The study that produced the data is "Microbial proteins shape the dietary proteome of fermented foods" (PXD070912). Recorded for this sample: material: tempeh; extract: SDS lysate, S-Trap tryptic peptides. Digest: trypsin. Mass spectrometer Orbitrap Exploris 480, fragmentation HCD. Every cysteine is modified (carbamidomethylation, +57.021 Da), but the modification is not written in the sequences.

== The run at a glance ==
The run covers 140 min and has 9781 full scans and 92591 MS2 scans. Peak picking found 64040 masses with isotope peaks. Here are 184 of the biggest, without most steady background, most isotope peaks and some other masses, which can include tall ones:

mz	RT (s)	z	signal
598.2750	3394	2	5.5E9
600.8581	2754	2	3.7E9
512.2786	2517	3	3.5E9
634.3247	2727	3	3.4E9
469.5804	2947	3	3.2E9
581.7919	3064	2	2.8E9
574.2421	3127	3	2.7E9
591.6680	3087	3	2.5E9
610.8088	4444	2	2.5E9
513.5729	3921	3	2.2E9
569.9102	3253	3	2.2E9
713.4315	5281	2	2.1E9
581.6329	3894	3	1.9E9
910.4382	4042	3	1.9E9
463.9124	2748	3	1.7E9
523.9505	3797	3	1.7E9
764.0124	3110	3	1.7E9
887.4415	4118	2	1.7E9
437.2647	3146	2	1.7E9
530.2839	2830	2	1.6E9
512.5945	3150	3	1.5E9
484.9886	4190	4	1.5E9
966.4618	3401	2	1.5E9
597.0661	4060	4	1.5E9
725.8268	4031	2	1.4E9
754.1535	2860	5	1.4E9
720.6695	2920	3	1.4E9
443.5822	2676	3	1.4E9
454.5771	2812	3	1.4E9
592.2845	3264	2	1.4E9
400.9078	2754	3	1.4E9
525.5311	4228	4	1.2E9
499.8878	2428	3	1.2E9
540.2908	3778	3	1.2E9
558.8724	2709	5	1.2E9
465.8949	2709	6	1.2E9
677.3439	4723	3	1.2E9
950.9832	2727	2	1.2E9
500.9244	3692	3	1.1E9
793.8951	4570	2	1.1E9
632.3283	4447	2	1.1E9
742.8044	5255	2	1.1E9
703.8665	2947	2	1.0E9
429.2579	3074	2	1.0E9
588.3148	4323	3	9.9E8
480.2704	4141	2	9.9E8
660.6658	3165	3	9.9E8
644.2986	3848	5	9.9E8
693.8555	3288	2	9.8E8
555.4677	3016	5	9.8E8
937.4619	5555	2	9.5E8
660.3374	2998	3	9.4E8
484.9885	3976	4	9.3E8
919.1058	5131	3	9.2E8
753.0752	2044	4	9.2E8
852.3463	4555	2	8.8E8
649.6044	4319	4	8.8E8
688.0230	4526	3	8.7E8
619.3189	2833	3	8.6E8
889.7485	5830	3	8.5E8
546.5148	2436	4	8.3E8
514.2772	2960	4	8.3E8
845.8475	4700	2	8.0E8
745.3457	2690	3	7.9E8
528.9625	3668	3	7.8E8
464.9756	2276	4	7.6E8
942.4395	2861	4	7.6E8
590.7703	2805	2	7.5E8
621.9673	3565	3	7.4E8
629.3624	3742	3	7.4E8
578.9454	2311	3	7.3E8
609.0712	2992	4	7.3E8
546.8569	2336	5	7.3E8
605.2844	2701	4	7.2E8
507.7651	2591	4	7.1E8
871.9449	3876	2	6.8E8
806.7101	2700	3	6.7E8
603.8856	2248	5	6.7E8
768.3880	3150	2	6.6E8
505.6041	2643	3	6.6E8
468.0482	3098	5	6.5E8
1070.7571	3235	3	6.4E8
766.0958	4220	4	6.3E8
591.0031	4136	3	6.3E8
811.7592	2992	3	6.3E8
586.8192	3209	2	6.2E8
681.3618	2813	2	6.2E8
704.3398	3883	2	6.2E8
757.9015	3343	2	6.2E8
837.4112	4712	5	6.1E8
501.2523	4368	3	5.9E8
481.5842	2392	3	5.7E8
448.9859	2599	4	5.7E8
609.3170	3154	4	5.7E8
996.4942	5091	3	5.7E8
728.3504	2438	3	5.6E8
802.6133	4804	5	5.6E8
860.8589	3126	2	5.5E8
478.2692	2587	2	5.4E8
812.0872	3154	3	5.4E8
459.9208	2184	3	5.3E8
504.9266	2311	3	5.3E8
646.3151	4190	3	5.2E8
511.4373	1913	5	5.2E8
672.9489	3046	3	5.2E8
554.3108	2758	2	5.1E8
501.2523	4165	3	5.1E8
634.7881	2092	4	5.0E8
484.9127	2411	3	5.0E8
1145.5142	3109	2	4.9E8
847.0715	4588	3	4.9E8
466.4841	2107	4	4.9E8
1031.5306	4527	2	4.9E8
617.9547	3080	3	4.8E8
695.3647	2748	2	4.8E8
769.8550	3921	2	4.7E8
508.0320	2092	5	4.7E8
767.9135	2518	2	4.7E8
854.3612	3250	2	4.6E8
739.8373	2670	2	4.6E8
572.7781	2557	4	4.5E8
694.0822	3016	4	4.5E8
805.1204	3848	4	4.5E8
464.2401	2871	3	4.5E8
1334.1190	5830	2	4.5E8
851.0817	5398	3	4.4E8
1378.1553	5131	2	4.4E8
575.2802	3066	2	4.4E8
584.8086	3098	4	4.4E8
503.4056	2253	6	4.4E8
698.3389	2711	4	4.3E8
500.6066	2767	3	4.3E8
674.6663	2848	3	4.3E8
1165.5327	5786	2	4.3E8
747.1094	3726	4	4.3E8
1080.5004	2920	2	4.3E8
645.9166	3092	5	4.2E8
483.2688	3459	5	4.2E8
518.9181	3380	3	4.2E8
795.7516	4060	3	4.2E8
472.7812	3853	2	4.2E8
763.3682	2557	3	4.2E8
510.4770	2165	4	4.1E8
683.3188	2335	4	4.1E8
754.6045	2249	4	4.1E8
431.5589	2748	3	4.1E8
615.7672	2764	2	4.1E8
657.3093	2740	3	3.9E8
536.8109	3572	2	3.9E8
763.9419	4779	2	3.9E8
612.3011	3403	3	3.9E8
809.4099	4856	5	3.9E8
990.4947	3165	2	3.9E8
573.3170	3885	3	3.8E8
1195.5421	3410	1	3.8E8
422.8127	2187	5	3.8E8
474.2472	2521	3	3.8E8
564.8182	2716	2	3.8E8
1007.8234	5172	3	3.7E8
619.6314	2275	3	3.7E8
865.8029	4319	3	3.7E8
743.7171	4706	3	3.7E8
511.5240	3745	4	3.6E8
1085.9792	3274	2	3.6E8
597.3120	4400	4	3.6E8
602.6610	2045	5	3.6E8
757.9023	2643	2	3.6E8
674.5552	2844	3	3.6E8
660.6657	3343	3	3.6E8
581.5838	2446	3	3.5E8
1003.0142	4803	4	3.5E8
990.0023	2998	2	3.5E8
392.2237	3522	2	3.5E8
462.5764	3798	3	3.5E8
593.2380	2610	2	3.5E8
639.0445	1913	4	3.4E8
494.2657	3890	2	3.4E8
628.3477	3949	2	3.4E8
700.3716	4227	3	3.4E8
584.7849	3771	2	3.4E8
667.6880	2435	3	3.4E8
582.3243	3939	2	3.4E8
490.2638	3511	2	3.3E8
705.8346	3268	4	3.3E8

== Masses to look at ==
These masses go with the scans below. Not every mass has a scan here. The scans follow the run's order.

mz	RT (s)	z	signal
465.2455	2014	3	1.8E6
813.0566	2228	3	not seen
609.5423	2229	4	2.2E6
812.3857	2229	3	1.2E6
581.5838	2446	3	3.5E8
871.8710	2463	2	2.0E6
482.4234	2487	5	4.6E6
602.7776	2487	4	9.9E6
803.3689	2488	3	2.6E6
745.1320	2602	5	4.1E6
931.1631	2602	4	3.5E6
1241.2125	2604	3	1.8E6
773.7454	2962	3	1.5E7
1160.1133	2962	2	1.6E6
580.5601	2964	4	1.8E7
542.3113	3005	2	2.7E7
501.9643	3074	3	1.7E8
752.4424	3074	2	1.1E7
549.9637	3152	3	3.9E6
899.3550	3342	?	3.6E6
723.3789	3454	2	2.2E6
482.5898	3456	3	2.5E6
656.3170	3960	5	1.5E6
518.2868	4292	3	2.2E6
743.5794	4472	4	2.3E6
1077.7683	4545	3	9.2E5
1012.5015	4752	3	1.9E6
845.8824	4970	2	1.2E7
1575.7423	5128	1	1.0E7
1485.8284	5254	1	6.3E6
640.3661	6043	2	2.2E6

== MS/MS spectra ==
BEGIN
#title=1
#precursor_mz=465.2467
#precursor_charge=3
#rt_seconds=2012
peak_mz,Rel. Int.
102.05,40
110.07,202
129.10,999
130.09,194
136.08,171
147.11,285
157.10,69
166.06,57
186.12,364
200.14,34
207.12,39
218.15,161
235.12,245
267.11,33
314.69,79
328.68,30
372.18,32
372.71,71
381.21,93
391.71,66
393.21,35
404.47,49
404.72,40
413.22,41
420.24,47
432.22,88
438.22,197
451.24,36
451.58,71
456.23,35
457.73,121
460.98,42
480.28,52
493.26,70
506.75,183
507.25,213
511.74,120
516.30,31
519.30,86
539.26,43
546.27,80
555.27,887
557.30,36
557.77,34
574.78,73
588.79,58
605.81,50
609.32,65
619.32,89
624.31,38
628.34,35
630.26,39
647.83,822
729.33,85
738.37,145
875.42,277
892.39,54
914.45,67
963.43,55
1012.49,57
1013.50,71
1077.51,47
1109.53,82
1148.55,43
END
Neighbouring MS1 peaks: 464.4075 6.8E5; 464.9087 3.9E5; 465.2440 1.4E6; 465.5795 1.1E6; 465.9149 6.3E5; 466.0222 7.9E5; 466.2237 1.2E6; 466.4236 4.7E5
Match: VGKPHHEEVYAK
Assignment confidence: 99%
Annotated peaks: 147.11 = y1 | 218.15 = y2 | 381.21 = y3 | 480.28 = y4 | 609.32 = y5 | 738.37 = y6 | 875.42 = y7 | 438.22 = y7++ | 1012.49 = y8 | 506.75 = y8++ | 1109.53 = y9 | 555.27 = y9++ | 619.32 = y10++ | 413.22 = y10+++ | 647.83 = y11++ | 432.22 = y11+++ | 157.10 = b2 | 519.30 = b5 | 328.68 = b6++ | 393.21 = b7++ | 914.45 = b8 | 457.73 = b8++ | 588.79 = b10++ | 624.31 = b11++ | 130.09 = y1-NH3 | 200.14 = y2-H2O | 546.27 = y9-H2O++ | 129.10 = a2 | 186.12 = internal GK | 207.12 = internal PH-CO | 235.12 = internal PH | 267.11 = internal HE | 372.18 = internal PHH | 420.24 = internal GKPH | 630.26 = internal PHHEE | 729.33 = internal PHHEEV | 102.05 = immonium E | 110.07 = immonium H | 136.08 = immonium Y

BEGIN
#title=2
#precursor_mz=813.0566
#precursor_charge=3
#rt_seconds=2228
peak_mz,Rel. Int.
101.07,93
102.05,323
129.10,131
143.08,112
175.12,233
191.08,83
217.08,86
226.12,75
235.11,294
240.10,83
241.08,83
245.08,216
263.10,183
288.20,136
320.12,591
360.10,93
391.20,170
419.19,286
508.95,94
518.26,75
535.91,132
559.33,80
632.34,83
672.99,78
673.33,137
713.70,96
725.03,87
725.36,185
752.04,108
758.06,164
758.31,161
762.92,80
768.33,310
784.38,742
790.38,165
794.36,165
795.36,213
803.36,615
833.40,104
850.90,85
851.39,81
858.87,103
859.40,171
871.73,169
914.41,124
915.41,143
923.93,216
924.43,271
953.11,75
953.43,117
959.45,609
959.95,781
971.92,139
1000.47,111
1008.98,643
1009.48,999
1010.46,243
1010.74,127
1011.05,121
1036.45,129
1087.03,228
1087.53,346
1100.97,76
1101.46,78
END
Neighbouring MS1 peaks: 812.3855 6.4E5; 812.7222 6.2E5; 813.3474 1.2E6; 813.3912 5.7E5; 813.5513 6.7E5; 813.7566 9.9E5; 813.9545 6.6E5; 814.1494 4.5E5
Match: DFGVVAEQQQQHHQEDQQKR via the M+2 peak
Assignment confidence: 90%
Annotated peaks: 175.12 = y1 | 559.33 = y4 | 923.93 = y14++ | 959.45 = y15++ | 1008.98 = y16++ | 1087.03 = y18++ | 725.03 = y18+++ | 263.10 = b2 | 320.12 = b3 | 419.19 = b4 | 518.26 = b5 | 850.90 = y13-NH3++ | 1000.47 = y16-NH3++ | 235.11 = a2 | 391.20 = a4 | 101.07 = immonium Q | 102.05 = immonium E | 725.36 = y18+++ isotope | 924.43 = y14++ isotope | 959.95 = y15++ isotope | 1009.48 = y16++ isotope

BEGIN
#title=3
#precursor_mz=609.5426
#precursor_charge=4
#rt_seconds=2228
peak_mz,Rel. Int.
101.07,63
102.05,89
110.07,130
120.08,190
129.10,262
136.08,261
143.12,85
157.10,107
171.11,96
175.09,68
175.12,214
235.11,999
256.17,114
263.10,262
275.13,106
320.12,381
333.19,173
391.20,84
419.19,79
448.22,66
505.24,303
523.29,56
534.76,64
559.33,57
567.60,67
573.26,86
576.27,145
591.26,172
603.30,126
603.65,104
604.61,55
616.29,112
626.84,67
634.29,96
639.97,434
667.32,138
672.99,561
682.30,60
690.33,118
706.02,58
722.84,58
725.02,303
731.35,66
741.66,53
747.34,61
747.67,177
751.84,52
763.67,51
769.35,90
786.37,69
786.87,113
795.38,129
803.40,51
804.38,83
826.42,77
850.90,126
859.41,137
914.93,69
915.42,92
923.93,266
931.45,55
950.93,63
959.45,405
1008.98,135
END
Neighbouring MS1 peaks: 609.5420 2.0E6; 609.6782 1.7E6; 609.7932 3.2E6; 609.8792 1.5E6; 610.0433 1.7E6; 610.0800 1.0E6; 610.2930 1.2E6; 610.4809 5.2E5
Match: DFGVVAEQQQQHHQEDQQKR
Assignment confidence: 99%
Annotated peaks: 175.12 = y1 | 559.33 = y4 | 803.40 = y6 | 931.45 = y7 | 534.76 = y8++ | 667.32 = y10++ | 731.35 = y11++ | 795.38 = y12++ | 859.41 = y13++ | 923.93 = y14++ | 616.29 = y14+++ | 959.45 = y15++ | 639.97 = y15+++ | 1008.98 = y16++ | 672.99 = y16+++ | 706.02 = y17+++ | 725.02 = y18+++ | 263.10 = b2 | 320.12 = b3 | 419.19 = b4 | 786.37 = y6-NH3 | 722.84 = y11-NH3++ | 786.87 = y12-NH3++ | 850.90 = y13-NH3++ | 914.93 = y14-H2O++ | 915.42 = y14-NH3++ | 950.93 = y15-NH3++ | 235.11 = a2 | 391.20 = a4 | 129.10 = internal GV-CO | 143.12 = internal VA-CO | 157.10 = internal GV | 171.11 = internal VA | 256.17 = internal GVV | 101.07 = immonium Q | 102.05 = immonium E | 110.07 = immonium H | 120.08 = immonium F
Another precursor seems to contribute: HHGTTGVNPGIDTHNQQHGTTGGYAGDTGR (5+, m/z 609.48): 275.13 = b2 | 333.19 = y3 | 448.22 = y4 | 505.24 = y5 | 576.27 = y6 | 591.26 = b6 | 690.33 = b7 | 804.38 = b8

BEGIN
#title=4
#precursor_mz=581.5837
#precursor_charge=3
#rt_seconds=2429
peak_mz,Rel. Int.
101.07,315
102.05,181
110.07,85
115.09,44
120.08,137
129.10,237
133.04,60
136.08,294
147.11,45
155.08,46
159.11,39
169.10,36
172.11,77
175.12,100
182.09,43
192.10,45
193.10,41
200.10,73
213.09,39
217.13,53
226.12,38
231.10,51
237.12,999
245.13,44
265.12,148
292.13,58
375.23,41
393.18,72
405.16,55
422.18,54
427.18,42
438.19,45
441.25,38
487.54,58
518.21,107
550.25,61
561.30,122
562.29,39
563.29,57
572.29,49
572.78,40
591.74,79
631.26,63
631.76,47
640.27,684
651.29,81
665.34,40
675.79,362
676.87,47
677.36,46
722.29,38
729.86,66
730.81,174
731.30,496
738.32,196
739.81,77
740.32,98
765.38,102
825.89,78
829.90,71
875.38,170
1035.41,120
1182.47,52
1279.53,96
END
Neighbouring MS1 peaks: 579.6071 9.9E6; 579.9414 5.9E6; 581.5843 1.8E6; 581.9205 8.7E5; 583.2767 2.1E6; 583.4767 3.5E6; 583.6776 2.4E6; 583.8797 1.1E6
Match: TYQAPFCHSTQCSR
Assignment confidence: 99%
Annotated peaks: 175.12 = y1 | 422.18 = y3 | 651.29 = y5 | 738.32 = y6 | 875.38 = y7 | 438.19 = y7++ | 1035.41 = y8 | 518.21 = y8++ | 1182.47 = y9 | 591.74 = y9++ | 1279.53 = y10 | 640.27 = y10++ | 675.79 = y11++ | 739.81 = y12++ | 265.12 = b2 | 393.18 = b3 | 405.16 = y3-NH3 | 631.26 = y10-H2O++ | 631.76 = y10-NH3++ | 730.81 = y12-H2O++ | 731.30 = y12-NH3++ | 237.12 = a2 | 169.10 = internal AP | 172.11 = internal QA-CO | 200.10 = internal QA | 217.13 = internal PF-CO | 245.13 = internal PF | 292.13 = internal YQ | 101.07 = immonium Q | 110.07 = immonium H | 120.08 = immonium F | 133.04 = immonium C(cam) | 136.08 = immonium Y | 740.32 = y12++ isotope

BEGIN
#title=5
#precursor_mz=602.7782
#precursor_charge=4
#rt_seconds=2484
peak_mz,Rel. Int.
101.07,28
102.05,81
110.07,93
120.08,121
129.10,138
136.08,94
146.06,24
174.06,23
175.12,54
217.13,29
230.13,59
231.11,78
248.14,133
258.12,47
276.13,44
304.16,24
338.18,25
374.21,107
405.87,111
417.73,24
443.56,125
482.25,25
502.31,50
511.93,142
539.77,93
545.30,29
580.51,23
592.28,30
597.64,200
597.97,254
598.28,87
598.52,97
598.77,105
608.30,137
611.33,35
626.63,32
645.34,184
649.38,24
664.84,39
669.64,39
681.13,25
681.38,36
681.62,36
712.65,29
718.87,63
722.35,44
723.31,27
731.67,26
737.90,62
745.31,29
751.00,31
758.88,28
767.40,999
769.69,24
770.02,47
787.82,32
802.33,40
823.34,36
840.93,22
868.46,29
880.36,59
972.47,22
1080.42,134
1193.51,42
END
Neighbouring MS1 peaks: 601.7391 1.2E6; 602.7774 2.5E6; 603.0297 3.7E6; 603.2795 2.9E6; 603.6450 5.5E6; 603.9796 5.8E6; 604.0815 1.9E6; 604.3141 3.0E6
Match: TNERDEGYDLHDEANFKQAR
Assignment confidence: 99%
Annotated peaks: 175.12 = y1 | 374.21 = y3 | 502.31 = y4 | 649.38 = y5 | 217.13 = y5+++ | 417.73 = y7++ | 482.25 = y8++ | 539.77 = y9++ | 608.30 = y10++ | 405.87 = y10+++ | 664.84 = y11++ | 443.56 = y11+++ | 722.35 = y12++ | 598.28 = y15+++ | 731.67 = y18+++ | 769.69 = y19+++ | 745.31 = b6 | 802.33 = b7 | 1080.42 = b9 | 1193.51 = b10 | 787.82 = b13++ | 823.34 = b14++ | 880.36 = b15++ | 598.52 = precursor-NH3++++ | 101.07 = immonium Q | 102.05 = immonium E | 110.07 = immonium H | 120.08 = immonium F | 136.08 = immonium Y | 598.77 = precursor-NH3++++ isotope | 770.02 = y19+++ isotope

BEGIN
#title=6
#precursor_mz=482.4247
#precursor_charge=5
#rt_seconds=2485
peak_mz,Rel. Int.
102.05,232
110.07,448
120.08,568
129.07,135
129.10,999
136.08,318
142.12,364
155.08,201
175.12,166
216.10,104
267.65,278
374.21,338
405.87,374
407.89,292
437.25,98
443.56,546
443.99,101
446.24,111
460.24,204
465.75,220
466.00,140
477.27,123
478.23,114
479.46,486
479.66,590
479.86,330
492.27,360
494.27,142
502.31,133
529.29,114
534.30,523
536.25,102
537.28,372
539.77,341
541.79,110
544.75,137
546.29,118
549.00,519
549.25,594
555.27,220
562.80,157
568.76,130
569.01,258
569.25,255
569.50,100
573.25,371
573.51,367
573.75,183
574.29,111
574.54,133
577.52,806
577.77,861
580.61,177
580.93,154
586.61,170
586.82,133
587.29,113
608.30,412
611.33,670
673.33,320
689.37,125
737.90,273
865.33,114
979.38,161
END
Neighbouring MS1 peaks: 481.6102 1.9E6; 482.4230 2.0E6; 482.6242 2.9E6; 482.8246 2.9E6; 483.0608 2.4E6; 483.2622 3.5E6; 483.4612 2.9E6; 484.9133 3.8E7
Same neutral mass as scan 5, at another charge and at about the same time. Shared peaks include that scan's y1, y3, y4, y9++, y10++, y10+++ and y11+++.
Match: TNERDEGYDLHDEANFKQAR
Assignment confidence: 90%
Annotated peaks: 175.12 = y1 | 374.21 = y3 | 502.31 = y4 | 539.77 = y9++ | 608.30 = y10++ | 405.87 = y10+++ | 443.56 = y11+++ | 555.27 = y14+++ | 216.10 = b2 | 102.05 = immonium E | 110.07 = immonium H | 120.08 = immonium F | 136.08 = immonium Y

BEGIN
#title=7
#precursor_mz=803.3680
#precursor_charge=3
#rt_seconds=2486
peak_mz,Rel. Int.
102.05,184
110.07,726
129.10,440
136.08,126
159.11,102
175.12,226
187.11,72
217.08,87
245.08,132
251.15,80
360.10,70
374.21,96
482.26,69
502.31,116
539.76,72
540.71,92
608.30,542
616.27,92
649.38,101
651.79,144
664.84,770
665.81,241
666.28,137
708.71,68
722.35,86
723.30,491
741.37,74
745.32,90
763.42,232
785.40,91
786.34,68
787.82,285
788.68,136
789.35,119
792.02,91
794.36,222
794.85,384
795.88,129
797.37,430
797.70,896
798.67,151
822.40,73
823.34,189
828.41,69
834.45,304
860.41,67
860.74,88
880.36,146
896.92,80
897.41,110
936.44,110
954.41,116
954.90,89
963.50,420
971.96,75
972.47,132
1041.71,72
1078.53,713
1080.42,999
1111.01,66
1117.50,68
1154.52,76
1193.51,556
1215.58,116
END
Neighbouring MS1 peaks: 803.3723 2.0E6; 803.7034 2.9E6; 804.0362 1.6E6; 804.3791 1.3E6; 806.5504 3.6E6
The same neutral mass as scan 5, in a different charge state and at about the same time. Shared peaks include that scan's y3, y4, y5, y8++, y9++, y10++, y11++ and y12++.
Match: TNERDEGYDLHDEANFKQAR
Assignment confidence: 99%
Annotated peaks: 175.12 = y1 | 374.21 = y3 | 502.31 = y4 | 649.38 = y5 | 763.42 = y6 | 834.45 = y7 | 963.50 = y8 | 482.26 = y8++ | 1078.53 = y9 | 539.76 = y9++ | 1215.58 = y10 | 608.30 = y10++ | 664.84 = y11++ | 722.35 = y12++ | 896.92 = y15++ | 616.27 = b5 | 745.32 = b6 | 1080.42 = b9 | 540.71 = b9++ | 1193.51 = b10 | 723.30 = b12++ | 787.82 = b13++ | 823.34 = b14++ | 880.36 = b15++ | 1117.50 = b19++ | 797.70 = precursor-NH3+++ | 217.08 = internal DE-CO | 245.08 = internal DE | 251.15 = internal LH | 102.05 = immonium E | 110.07 = immonium H | 136.08 = immonium Y | 897.41 = y15++ isotope

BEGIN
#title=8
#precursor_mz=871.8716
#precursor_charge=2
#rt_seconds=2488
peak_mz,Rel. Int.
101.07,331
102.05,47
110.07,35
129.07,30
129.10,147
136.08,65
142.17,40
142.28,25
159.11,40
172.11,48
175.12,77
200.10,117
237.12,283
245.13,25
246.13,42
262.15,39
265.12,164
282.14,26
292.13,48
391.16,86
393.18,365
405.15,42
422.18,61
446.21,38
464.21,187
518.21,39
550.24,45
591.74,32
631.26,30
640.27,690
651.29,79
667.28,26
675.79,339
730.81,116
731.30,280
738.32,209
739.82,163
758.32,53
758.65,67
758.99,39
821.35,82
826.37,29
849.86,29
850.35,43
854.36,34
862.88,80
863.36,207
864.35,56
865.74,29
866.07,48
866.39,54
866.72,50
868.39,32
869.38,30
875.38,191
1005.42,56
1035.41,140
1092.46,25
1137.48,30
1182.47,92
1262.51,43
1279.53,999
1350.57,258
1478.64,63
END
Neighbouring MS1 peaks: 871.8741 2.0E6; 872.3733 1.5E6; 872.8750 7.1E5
Same neutral mass as scan 4, at another charge. Shared peaks include that scan's y8, y8++, y9, y9++, y10, y10++, y11++ and y12++.
Match: TYQAPFCHSTQCSR
Assignment confidence: 99%
Annotated peaks: 175.12 = y1 | 262.15 = y2 | 422.18 = y3 | 550.24 = y4 | 651.29 = y5 | 738.32 = y6 | 875.38 = y7 | 1035.41 = y8 | 518.21 = y8++ | 1182.47 = y9 | 591.74 = y9++ | 1279.53 = y10 | 640.27 = y10++ | 1350.57 = y11 | 675.79 = y11++ | 739.82 = y12++ | 821.35 = y13++ | 265.12 = b2 | 393.18 = b3 | 464.21 = b4 | 1005.42 = b8 | 1092.46 = b9 | 405.15 = y3-NH3 | 1262.51 = y10-NH3 | 631.26 = y10-H2O++ | 730.81 = y12-H2O++ | 731.30 = y12-NH3++ | 850.35 = b7-H2O | 237.12 = a2 | 863.36 = precursor-NH3++ | 172.11 = internal QA-CO | 200.10 = internal QA | 245.13 = internal PF | 292.13 = internal YQ | 101.07 = immonium Q | 110.07 = immonium H | 136.08 = immonium Y

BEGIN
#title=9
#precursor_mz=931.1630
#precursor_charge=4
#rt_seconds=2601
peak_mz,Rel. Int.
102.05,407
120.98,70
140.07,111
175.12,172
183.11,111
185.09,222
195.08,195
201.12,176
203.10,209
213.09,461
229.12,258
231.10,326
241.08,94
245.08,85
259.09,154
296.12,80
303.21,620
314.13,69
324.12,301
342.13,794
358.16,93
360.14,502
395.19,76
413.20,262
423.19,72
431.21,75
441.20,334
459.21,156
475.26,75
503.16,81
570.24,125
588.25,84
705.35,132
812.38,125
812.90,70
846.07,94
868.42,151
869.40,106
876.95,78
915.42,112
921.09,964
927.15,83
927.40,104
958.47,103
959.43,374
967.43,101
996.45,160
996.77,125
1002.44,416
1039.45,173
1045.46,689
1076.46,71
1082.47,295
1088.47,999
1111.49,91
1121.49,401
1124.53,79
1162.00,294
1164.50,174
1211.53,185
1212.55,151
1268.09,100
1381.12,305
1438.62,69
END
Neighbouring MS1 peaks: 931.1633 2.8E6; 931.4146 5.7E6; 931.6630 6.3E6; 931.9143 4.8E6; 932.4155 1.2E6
Match: ETEVEEEDPELVTCKHQCQQQQQYTEGDKR
Assignment confidence: 99%
Annotated peaks: 175.12 = y1 | 303.21 = y2 | 475.26 = y4 | 705.35 = y6 | 868.42 = y7 | 996.45 = y8 | 1124.53 = y9 | 967.43 = y15++ | 1111.49 = y17++ | 1162.00 = y18++ | 1211.53 = y19++ | 1268.09 = y20++ | 1381.12 = y22++ | 921.09 = y22+++ | 1438.62 = y23++ | 959.43 = y23+++ | 1002.44 = y24+++ | 1045.46 = y25+++ | 1088.47 = y26+++ | 1121.49 = y27+++ | 1164.50 = y28+++ | 231.10 = b2 | 360.14 = b3 | 459.21 = b4 | 588.25 = b5 | 213.09 = b2-H2O | 342.13 = b3-H2O | 441.20 = b4-H2O | 570.24 = b5-H2O | 102.05 = a1 | 203.10 = a2 | 431.21 = a4 | 183.11 = internal VT-H2O | 201.12 = internal VT | 229.12 = internal EV | 241.08 = internal EE-H2O | 245.08 = internal ED | 259.09 = internal EE | 358.16 = internal EVE | 503.16 = internal EEED

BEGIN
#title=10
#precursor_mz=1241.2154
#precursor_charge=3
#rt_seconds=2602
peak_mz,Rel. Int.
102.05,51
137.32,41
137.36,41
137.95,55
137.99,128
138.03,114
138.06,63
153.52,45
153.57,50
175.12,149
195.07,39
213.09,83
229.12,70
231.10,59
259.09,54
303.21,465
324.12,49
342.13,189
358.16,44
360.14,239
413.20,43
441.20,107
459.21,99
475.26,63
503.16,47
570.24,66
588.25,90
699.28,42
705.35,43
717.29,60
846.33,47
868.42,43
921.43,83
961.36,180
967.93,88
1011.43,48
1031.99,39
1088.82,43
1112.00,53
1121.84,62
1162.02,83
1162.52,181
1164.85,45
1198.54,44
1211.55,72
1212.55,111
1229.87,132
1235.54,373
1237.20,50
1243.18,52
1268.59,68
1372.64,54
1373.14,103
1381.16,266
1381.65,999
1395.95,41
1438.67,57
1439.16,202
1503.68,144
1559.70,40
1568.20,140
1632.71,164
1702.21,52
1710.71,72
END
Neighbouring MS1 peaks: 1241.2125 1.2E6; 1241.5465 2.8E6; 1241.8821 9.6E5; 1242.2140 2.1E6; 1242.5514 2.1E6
The same neutral mass as scan 9, in a different charge state and at about the same time. Shared peaks include that scan's b4, b5, y1, y2, y4, y6, y7 and y19++.
Match: ETEVEEEDPELVTCKHQCQQQQQYTEGDKR
Assignment confidence: 99%
Annotated peaks: 175.12 = y1 | 303.21 = y2 | 475.26 = y4 | 705.35 = y6 | 868.42 = y7 | 1162.02 = y18++ | 1211.55 = y19++ | 1381.16 = y22++ | 1438.67 = y23++ | 231.10 = b2 | 360.14 = b3 | 459.21 = b4 | 588.25 = b5 | 717.29 = b6 | 846.33 = b7 | 961.36 = b8 | 1372.64 = y22-NH3++ | 213.09 = b2-H2O | 342.13 = b3-H2O | 441.20 = b4-H2O | 570.24 = b5-H2O | 699.28 = b6-H2O | 102.05 = a1 | 229.12 = internal EV | 259.09 = internal EE | 358.16 = internal EVE | 503.16 = internal EEED | 1162.52 = y18++ isotope | 1373.14 = y22-NH3++ isotope

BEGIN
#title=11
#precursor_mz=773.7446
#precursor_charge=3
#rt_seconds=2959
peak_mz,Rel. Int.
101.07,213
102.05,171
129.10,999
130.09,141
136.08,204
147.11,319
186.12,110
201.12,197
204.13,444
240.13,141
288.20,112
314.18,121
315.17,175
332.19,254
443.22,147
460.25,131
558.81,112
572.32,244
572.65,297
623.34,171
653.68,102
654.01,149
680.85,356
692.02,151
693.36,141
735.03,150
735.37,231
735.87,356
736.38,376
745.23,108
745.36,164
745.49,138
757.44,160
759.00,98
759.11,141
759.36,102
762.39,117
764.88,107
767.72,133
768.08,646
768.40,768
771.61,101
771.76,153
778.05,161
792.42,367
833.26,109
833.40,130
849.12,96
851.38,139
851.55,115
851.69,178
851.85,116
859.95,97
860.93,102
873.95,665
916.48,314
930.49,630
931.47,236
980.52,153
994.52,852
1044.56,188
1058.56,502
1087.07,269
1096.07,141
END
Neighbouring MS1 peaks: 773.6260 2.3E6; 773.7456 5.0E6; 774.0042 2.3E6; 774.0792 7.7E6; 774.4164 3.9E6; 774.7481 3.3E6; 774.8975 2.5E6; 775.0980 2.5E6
Match: ALRRPSYTNGPQEIYIQQGK
Assignment confidence: 90%
Annotated peaks: 147.11 = y1 | 204.13 = y2 | 332.19 = y3 | 460.25 = y4 | 735.87 = b13++ | 792.42 = b14++ | 873.95 = b15++ | 930.49 = b16++ | 994.52 = b17++ | 1058.56 = b18++ | 1087.07 = b19++ | 129.10 = y1-H2O | 130.09 = y1-NH3 | 186.12 = y2-H2O | 314.18 = y3-H2O | 315.17 = y3-NH3 | 443.22 = y4-NH3 | 768.08 = precursor-NH3+++ | 101.07 = immonium Q | 102.05 = immonium E | 136.08 = immonium Y

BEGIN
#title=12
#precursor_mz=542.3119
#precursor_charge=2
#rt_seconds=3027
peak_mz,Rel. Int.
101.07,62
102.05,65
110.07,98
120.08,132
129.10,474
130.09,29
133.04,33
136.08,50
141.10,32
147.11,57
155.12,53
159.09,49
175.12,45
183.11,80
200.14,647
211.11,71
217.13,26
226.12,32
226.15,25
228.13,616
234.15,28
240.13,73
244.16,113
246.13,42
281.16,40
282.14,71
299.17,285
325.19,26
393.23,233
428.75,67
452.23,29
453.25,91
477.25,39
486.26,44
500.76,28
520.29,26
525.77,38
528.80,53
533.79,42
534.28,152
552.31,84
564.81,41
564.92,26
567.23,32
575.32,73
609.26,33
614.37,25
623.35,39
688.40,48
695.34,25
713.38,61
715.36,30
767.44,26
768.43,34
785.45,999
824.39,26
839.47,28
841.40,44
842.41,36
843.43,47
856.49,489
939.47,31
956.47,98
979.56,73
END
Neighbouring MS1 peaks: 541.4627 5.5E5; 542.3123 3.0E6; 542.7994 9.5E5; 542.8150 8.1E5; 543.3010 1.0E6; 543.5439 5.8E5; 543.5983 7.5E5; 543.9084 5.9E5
Match: NLAPLNQVSK
Assignment confidence: 99%
Annotated peaks: 147.11 = y1 | 234.15 = y2 | 575.32 = y5 | 688.40 = y6 | 785.45 = y7 | 393.23 = y7++ | 856.49 = y8 | 428.75 = y8++ | 228.13 = b2 | 299.17 = b3 | 623.35 = b6 | 129.10 = y1-H2O | 130.09 = y1-NH3 | 767.44 = y7-H2O | 768.43 = y7-NH3 | 839.47 = y8-NH3 | 211.11 = b2-NH3 | 281.16 = b3-H2O | 282.14 = b3-NH3 | 200.14 = a2 | 533.79 = precursor-NH3++ | 325.19 = internal PLN | 453.25 = internal PLNQ | 552.31 = internal PLNQV | 101.07 = immonium Q

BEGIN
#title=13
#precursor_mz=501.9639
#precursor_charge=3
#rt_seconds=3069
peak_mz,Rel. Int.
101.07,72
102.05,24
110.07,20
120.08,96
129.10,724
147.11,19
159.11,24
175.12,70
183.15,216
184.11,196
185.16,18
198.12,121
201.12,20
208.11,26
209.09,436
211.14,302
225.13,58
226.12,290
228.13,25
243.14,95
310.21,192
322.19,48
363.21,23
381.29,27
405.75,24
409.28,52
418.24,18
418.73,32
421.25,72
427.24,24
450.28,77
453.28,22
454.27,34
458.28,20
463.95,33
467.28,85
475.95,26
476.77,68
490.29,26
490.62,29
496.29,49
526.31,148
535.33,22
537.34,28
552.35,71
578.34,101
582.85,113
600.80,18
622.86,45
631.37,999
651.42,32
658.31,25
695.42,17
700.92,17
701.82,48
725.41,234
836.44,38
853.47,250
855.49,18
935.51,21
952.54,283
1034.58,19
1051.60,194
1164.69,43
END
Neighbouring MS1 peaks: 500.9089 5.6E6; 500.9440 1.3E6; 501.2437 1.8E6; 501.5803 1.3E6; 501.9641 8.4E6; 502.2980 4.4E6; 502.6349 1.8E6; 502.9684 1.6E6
Match: NKPLVVQFQKFR
Assignment confidence: 99%
Annotated peaks: 175.12 = y1 | 322.19 = y2 | 450.28 = y3 | 578.34 = y4 | 725.41 = y5 | 363.21 = y5++ | 853.47 = y6 | 427.24 = y6++ | 952.54 = y7 | 476.77 = y7++ | 1051.60 = y8 | 526.31 = y8++ | 1164.69 = y9 | 582.85 = y9++ | 631.37 = y10++ | 421.25 = y10+++ | 695.42 = y11++ | 463.95 = y11+++ | 243.14 = b2 | 453.28 = b4 | 552.35 = b5 | 651.42 = b6 | 836.44 = y6-NH3 | 418.73 = y6-NH3++ | 935.51 = y7-NH3 | 1034.58 = y8-NH3 | 622.86 = y10-NH3++ | 225.13 = b2-H2O | 226.12 = b2-NH3 | 535.33 = b5-NH3 | 496.29 = precursor-NH3+++ | 183.15 = internal PL-CO | 211.14 = internal PL | 228.13 = internal VQ | 310.21 = internal PLV | 409.28 = internal PLVV | 537.34 = internal PLVVQ | 101.07 = immonium Q | 120.08 = immonium F

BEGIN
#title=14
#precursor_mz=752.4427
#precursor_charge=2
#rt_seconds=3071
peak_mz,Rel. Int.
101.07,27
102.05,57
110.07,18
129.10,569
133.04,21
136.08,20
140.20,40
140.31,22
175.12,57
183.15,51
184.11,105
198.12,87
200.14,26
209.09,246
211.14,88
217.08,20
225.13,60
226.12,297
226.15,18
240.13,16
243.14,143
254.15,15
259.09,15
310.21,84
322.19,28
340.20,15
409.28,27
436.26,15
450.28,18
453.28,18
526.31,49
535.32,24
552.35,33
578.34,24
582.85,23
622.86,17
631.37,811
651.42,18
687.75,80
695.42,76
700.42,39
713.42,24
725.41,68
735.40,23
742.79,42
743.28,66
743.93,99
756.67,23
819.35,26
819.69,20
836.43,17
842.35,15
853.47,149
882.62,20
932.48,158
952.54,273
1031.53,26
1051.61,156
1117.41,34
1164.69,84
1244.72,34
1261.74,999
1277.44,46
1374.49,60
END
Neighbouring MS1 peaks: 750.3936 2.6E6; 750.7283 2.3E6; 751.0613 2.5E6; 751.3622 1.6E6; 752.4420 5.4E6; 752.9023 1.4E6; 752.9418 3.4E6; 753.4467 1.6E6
The same neutral mass as scan 13, in a different charge state and at about the same time. Recurring here: that scan's y6, y7, y8, y8++, y9, y9++, y10++ and y11++.
Match: NKPLVVQFQKFR
Assignment confidence: 99%
Annotated peaks: 175.12 = y1 | 322.19 = y2 | 450.28 = y3 | 578.34 = y4 | 725.41 = y5 | 853.47 = y6 | 952.54 = y7 | 1051.61 = y8 | 526.31 = y8++ | 1164.69 = y9 | 582.85 = y9++ | 1261.74 = y10 | 631.37 = y10++ | 695.42 = y11++ | 243.14 = b2 | 340.20 = b3 | 453.28 = b4 | 552.35 = b5 | 651.42 = b6 | 836.43 = y6-NH3 | 1244.72 = y10-NH3 | 622.86 = y10-NH3++ | 225.13 = b2-H2O | 226.12 = b2-NH3 | 436.26 = b4-NH3 | 535.32 = b5-NH3 | 743.93 = precursor-NH3++ | 183.15 = internal PL-CO | 211.14 = internal PL | 226.15 = internal KP | 310.21 = internal PLV | 409.28 = internal PLVV | 101.07 = immonium Q

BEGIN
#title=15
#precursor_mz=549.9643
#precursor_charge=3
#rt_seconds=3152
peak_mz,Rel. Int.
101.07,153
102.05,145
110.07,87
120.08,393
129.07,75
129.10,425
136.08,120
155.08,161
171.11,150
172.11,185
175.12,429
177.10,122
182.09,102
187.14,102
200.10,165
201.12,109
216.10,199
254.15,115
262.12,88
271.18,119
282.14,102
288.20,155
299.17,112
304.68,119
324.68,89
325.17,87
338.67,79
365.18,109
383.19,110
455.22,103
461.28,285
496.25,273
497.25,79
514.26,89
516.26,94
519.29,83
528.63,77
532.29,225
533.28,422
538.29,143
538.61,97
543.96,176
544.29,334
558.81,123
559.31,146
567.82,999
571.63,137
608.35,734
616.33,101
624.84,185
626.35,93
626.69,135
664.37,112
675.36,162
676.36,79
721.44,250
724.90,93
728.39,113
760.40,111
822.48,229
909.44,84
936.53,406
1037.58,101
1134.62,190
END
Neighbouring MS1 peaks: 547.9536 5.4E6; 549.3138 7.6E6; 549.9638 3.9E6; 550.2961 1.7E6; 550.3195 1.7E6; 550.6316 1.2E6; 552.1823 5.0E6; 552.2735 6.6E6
Match: QAVTNPTNTLFGTKR
Assignment confidence: 99%
Annotated peaks: 175.12 = y1 | 461.28 = y4 | 608.35 = y5 | 304.68 = y5++ | 721.44 = y6 | 822.48 = y7 | 936.53 = y8 | 1037.58 = y9 | 519.29 = y9++ | 1134.62 = y10 | 567.82 = y10++ | 624.84 = y11++ | 675.36 = y12++ | 724.90 = y13++ | 200.10 = b2 | 299.17 = b3 | 514.26 = b5 | 558.81 = y10-H2O++ | 559.31 = y10-NH3++ | 616.33 = y11-NH3++ | 182.09 = b2-H2O | 282.14 = b3-NH3 | 383.19 = b4-NH3 | 496.25 = b5-H2O | 909.44 = b9-H2O | 728.39 = b14-H2O++ | 101.07 = a1 | 172.11 = a2 | 271.18 = a3 | 543.96 = precursor-H2O+++ | 544.29 = precursor-NH3+++ | 171.11 = internal AV | 201.12 = internal VT | 216.10 = internal TN | 120.08 = immonium F

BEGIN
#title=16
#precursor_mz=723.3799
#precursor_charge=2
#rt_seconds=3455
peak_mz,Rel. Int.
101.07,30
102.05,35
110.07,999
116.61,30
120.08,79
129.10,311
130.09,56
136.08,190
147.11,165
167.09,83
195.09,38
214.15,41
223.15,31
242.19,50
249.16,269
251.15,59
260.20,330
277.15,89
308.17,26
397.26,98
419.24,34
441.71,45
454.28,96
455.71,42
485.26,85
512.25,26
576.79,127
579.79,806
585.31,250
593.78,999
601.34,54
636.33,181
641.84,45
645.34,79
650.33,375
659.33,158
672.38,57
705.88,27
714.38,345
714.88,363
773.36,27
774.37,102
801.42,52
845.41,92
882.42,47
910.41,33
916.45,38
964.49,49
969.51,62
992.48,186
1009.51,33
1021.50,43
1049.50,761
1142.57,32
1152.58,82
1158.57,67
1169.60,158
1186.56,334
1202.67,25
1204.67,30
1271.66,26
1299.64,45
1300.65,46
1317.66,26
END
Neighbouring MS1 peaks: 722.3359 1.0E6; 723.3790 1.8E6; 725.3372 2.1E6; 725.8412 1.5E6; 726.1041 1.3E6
Match: YLPRDEAFGHLK
Assignment confidence: 99%
Annotated peaks: 147.11 = y1 | 260.20 = y2 | 397.26 = y3 | 454.28 = y4 | 601.34 = y5 | 672.38 = y6 | 801.42 = y7 | 916.45 = y8 | 1169.60 = y10 | 585.31 = y10++ | 641.84 = y11++ | 277.15 = b2 | 645.34 = b5 | 774.37 = b6 | 845.41 = b7 | 992.48 = b8 | 1049.50 = b9 | 1186.56 = b10 | 593.78 = b10++ | 1299.64 = b11 | 650.33 = b11++ | 129.10 = y1-H2O | 130.09 = y1-NH3 | 242.19 = y2-H2O | 1152.58 = y10-NH3 | 576.79 = y10-NH3++ | 249.16 = a2 | 964.49 = a8 | 1021.50 = a9 | 1158.57 = a10 | 1271.66 = a11 | 714.38 = precursor-H2O++ | 167.09 = internal GH-CO | 195.09 = internal GH | 223.15 = internal HL-CO | 251.15 = internal HL | 308.17 = internal GHL | 102.05 = immonium E | 110.07 = immonium H | 120.08 = immonium F | 136.08 = immonium Y | 714.88 = precursor-H2O++ isotope | 1300.65 = b11 isotope

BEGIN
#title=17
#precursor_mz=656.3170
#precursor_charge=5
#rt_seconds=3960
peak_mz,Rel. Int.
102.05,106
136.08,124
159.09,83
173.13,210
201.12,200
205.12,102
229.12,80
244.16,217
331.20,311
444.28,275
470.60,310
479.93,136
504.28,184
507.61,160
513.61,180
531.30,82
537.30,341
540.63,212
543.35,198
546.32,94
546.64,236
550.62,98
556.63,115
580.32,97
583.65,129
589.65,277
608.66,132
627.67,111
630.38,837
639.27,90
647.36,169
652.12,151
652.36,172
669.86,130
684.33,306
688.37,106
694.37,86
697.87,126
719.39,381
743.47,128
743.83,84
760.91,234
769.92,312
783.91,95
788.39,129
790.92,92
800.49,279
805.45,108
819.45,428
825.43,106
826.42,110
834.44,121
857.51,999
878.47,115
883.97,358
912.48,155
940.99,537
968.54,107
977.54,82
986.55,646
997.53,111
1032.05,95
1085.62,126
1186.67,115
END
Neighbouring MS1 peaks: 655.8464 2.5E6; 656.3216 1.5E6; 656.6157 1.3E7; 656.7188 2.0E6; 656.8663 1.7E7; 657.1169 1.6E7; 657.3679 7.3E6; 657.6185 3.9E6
Match: HASDEVYLGERDNPNWTSDTRALEAFKR
Assignment confidence: 90%
Annotated peaks: 546.32 = y9++ | 647.36 = y11++ | 697.87 = y12++ | 790.92 = y13++ | 788.39 = y20+++ | 639.27 = b6 | 743.83 = b13++ | 537.30 = y9-H2O++ | 102.05 = immonium E | 136.08 = immonium Y | 159.09 = immonium W
Another precursor seems to contribute: LRSPDDERKQIVTVEGGLSVISPK (4+, m/z 656.61): 244.16 = y2 | 331.20 = y3 | 444.28 = y4 | 543.35 = y5 | 630.38 = y6 | 684.33 = b6 | 800.49 = y8 | 857.51 = y9 | 986.55 = y10 | 1085.62 = y11 | 1186.67 = y12

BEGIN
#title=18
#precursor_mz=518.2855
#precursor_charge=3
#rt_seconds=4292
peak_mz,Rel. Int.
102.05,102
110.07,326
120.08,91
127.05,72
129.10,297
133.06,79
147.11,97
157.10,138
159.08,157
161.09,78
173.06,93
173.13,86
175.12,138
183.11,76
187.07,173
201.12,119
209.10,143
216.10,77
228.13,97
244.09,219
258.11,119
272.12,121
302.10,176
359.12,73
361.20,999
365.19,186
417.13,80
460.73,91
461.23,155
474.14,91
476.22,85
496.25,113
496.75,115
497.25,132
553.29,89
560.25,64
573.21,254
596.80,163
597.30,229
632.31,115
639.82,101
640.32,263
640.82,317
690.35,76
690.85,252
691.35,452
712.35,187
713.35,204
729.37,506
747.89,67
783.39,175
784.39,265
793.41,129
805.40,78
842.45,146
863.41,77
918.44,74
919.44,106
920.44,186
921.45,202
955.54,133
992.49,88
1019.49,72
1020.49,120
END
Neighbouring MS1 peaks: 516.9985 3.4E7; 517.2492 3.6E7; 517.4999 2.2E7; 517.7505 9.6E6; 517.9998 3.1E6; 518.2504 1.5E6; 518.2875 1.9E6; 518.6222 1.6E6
Match: INEGALLLPHFNSK
Assignment confidence: 90%
Annotated peaks: 147.11 = y1 | 632.31 = y5 | 729.37 = y6 | 365.19 = y6++ | 842.45 = y7 | 955.54 = y8 | 228.13 = b2 | 129.10 = y1-H2O | 102.05 = immonium E | 110.07 = immonium H | 120.08 = immonium F

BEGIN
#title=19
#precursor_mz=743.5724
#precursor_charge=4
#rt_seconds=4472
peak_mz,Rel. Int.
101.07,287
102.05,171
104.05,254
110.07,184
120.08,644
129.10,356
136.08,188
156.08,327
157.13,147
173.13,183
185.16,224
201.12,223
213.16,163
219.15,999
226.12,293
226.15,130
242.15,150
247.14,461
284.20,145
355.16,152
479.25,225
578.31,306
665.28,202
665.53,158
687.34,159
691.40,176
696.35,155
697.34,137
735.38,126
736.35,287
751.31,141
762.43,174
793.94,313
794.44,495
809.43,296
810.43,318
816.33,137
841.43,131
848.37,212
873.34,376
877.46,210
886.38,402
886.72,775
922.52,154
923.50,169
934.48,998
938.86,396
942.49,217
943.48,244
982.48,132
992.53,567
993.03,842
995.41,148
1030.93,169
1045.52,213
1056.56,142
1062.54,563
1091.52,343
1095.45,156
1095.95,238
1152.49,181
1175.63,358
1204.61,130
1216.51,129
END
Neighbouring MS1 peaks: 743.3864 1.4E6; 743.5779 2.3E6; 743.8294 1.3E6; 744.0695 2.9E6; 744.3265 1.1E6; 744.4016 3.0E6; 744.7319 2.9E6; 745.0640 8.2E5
Match: unidentified
Part of the spectrum fits: FVPKQPNMILQGDAIVTSSGK (3+, m/z 744.07): 247.14 = b2 | 479.25 = y5 | 578.31 = y6 | 691.40 = y7 | 762.43 = y8 | 877.46 = y9 | 934.48 = y10 | 942.49 = b8 | 1062.54 = y11 | 1175.63 = y12

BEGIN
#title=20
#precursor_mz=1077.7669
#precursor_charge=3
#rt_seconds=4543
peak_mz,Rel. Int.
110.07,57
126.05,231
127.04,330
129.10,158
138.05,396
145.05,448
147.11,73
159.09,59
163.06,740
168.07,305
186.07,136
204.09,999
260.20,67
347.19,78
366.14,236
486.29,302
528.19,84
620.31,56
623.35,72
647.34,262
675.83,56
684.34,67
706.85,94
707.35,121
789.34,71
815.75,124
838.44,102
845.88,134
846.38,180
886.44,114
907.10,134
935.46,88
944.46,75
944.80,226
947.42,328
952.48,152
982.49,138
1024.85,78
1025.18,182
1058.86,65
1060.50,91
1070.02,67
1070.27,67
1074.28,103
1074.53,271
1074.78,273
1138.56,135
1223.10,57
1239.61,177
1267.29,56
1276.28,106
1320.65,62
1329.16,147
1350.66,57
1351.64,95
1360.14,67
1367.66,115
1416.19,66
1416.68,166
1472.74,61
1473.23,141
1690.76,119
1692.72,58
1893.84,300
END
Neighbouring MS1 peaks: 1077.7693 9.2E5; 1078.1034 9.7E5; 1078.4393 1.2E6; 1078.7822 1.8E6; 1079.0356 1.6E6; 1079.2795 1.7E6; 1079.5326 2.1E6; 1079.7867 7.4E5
Match: not identified

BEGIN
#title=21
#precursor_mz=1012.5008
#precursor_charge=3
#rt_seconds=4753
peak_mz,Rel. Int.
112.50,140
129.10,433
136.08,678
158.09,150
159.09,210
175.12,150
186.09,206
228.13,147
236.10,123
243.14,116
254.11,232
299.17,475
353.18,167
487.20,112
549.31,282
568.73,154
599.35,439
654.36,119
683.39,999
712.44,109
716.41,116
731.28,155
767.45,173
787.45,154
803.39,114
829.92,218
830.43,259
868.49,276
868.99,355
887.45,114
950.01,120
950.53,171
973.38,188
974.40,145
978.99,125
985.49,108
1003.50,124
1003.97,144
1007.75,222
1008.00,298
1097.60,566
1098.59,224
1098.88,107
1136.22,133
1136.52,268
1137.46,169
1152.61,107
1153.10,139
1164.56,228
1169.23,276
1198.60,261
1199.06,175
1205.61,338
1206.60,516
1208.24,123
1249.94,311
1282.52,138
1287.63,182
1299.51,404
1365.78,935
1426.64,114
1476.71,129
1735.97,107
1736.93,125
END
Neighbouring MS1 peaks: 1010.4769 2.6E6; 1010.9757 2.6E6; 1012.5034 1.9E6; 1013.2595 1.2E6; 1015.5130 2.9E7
Match: MPCENVNQYYPSSVPGSGNLKIPNLQK via the M+1 peak
Assignment confidence: 90%
Annotated peaks: 599.35 = y5 | 712.44 = y6 | 1365.78 = y13 | 683.39 = y13++ | 1735.97 = y17 | 868.49 = y17++ | 950.01 = y18++ | 1152.61 = y21++ | 731.28 = b6 | 973.38 = b8 | 1299.51 = b10 | 129.10 = y1-H2O | 243.14 = y4-NH3++ | 767.45 = y15-H2O++ | 136.08 = immonium Y

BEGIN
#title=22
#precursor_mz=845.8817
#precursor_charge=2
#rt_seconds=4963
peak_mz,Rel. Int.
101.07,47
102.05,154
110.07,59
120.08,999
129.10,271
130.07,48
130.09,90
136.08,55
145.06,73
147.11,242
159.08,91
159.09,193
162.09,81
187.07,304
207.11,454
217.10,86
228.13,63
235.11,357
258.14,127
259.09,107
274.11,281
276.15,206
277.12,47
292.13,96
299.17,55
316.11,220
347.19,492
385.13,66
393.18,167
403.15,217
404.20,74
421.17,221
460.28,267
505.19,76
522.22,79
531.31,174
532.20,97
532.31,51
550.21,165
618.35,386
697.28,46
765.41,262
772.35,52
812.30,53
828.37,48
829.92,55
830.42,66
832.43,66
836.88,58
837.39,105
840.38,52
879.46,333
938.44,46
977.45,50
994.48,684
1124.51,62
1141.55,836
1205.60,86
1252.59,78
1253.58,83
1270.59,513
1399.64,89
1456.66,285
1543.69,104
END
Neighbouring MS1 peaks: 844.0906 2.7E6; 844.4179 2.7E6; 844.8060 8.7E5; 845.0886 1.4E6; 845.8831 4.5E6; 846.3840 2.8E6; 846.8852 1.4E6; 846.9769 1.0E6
Match: FSGEEFDNFSALAEK
Assignment confidence: 99%
Annotated peaks: 147.11 = y1 | 276.15 = y2 | 347.19 = y3 | 460.28 = y4 | 531.31 = y5 | 618.35 = y6 | 765.41 = y7 | 879.46 = y8 | 994.48 = y9 | 1141.55 = y10 | 1270.59 = y11 | 1399.64 = y12 | 1456.66 = y13 | 1543.69 = y14 | 772.35 = y14++ | 235.11 = b2 | 292.13 = b3 | 421.17 = b4 | 550.21 = b5 | 697.28 = b6 | 812.30 = b7 | 129.10 = y1-H2O | 130.09 = y1-NH3 | 258.14 = y2-H2O | 977.45 = y9-NH3 | 1252.59 = y11-H2O | 217.10 = b2-H2O | 532.20 = b5-H2O | 207.11 = a2 | 393.18 = a4 | 522.22 = a5 | 836.88 = precursor-H2O++ | 145.06 = internal SG | 159.08 = internal SA | 187.07 = internal GE | 259.09 = internal EE | 277.12 = internal EF | 316.11 = internal GEE | 102.05 = immonium E | 120.08 = immonium F | 837.39 = precursor-H2O++ isotope

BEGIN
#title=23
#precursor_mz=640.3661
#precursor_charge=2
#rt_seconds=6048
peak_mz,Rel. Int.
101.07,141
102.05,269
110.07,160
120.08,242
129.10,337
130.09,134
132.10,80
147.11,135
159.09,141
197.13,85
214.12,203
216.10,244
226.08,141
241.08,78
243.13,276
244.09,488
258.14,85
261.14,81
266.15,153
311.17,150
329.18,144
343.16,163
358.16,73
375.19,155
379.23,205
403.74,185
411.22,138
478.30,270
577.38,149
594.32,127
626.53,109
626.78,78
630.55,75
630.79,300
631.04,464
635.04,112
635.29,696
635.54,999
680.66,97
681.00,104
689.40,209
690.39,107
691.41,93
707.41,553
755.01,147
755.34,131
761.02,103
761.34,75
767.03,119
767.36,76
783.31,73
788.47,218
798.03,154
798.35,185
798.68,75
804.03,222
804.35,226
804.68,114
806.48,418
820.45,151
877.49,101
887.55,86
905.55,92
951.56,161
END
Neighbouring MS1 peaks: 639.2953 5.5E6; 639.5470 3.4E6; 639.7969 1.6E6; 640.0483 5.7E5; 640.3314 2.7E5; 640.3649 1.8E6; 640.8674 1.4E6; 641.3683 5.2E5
Match: QSLPPGLLVQDL
Assignment confidence: 40%
Annotated peaks: 132.10 = y1 | 375.19 = y3 | 951.56 = y9 | 216.10 = b2 | 329.18 = b3 | 806.48 = b8 | 905.55 = b9 | 358.16 = y3-NH3 | 311.17 = b3-H2O | 788.47 = b8-H2O | 887.55 = b9-H2O | 101.07 = a1

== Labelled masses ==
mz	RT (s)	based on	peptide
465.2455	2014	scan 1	VGKPHHEEVYAK
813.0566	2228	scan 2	DFGVVAEQQQQHHQEDQQKR via the M+2 peak
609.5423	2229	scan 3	DFGVVAEQQQQHHQEDQQKR
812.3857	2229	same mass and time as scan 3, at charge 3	DFGVVAEQQQQHHQEDQQKR
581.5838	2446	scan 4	TYQAPFCHSTQCSR
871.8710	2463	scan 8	TYQAPFCHSTQCSR
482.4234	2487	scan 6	TNERDEGYDLHDEANFKQAR
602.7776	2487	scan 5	TNERDEGYDLHDEANFKQAR
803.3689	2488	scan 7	TNERDEGYDLHDEANFKQAR
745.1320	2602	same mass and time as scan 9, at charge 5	ETEVEEEDPELVTCKHQCQQQQQYTEGDKR
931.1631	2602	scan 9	ETEVEEEDPELVTCKHQCQQQQQYTEGDKR
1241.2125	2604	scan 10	ETEVEEEDPELVTCKHQCQQQQQYTEGDKR
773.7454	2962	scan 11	ALRRPSYTNGPQEIYIQQGK
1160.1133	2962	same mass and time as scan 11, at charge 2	ALRRPSYTNGPQEIYIQQGK
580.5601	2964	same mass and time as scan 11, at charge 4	ALRRPSYTNGPQEIYIQQGK
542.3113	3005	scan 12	NLAPLNQVSK
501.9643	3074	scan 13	NKPLVVQFQKFR
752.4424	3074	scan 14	NKPLVVQFQKFR
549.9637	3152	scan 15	QAVTNPTNTLFGTKR
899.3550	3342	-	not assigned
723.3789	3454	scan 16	YLPRDEAFGHLK
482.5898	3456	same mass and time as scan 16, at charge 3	YLPRDEAFGHLK
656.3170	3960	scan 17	HASDEVYLGERDNPNWTSDTRALEAFKR
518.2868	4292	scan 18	INEGALLLPHFNSK
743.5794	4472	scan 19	not assigned
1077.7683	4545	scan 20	not assigned
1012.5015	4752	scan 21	MPCENVNQYYPSSVPGSGNLKIPNLQK via the M+1 peak
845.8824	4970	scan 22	FSGEEFDNFSALAEK
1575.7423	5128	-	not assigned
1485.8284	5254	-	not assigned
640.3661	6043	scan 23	QSLPPGLLVQDL (only a guess)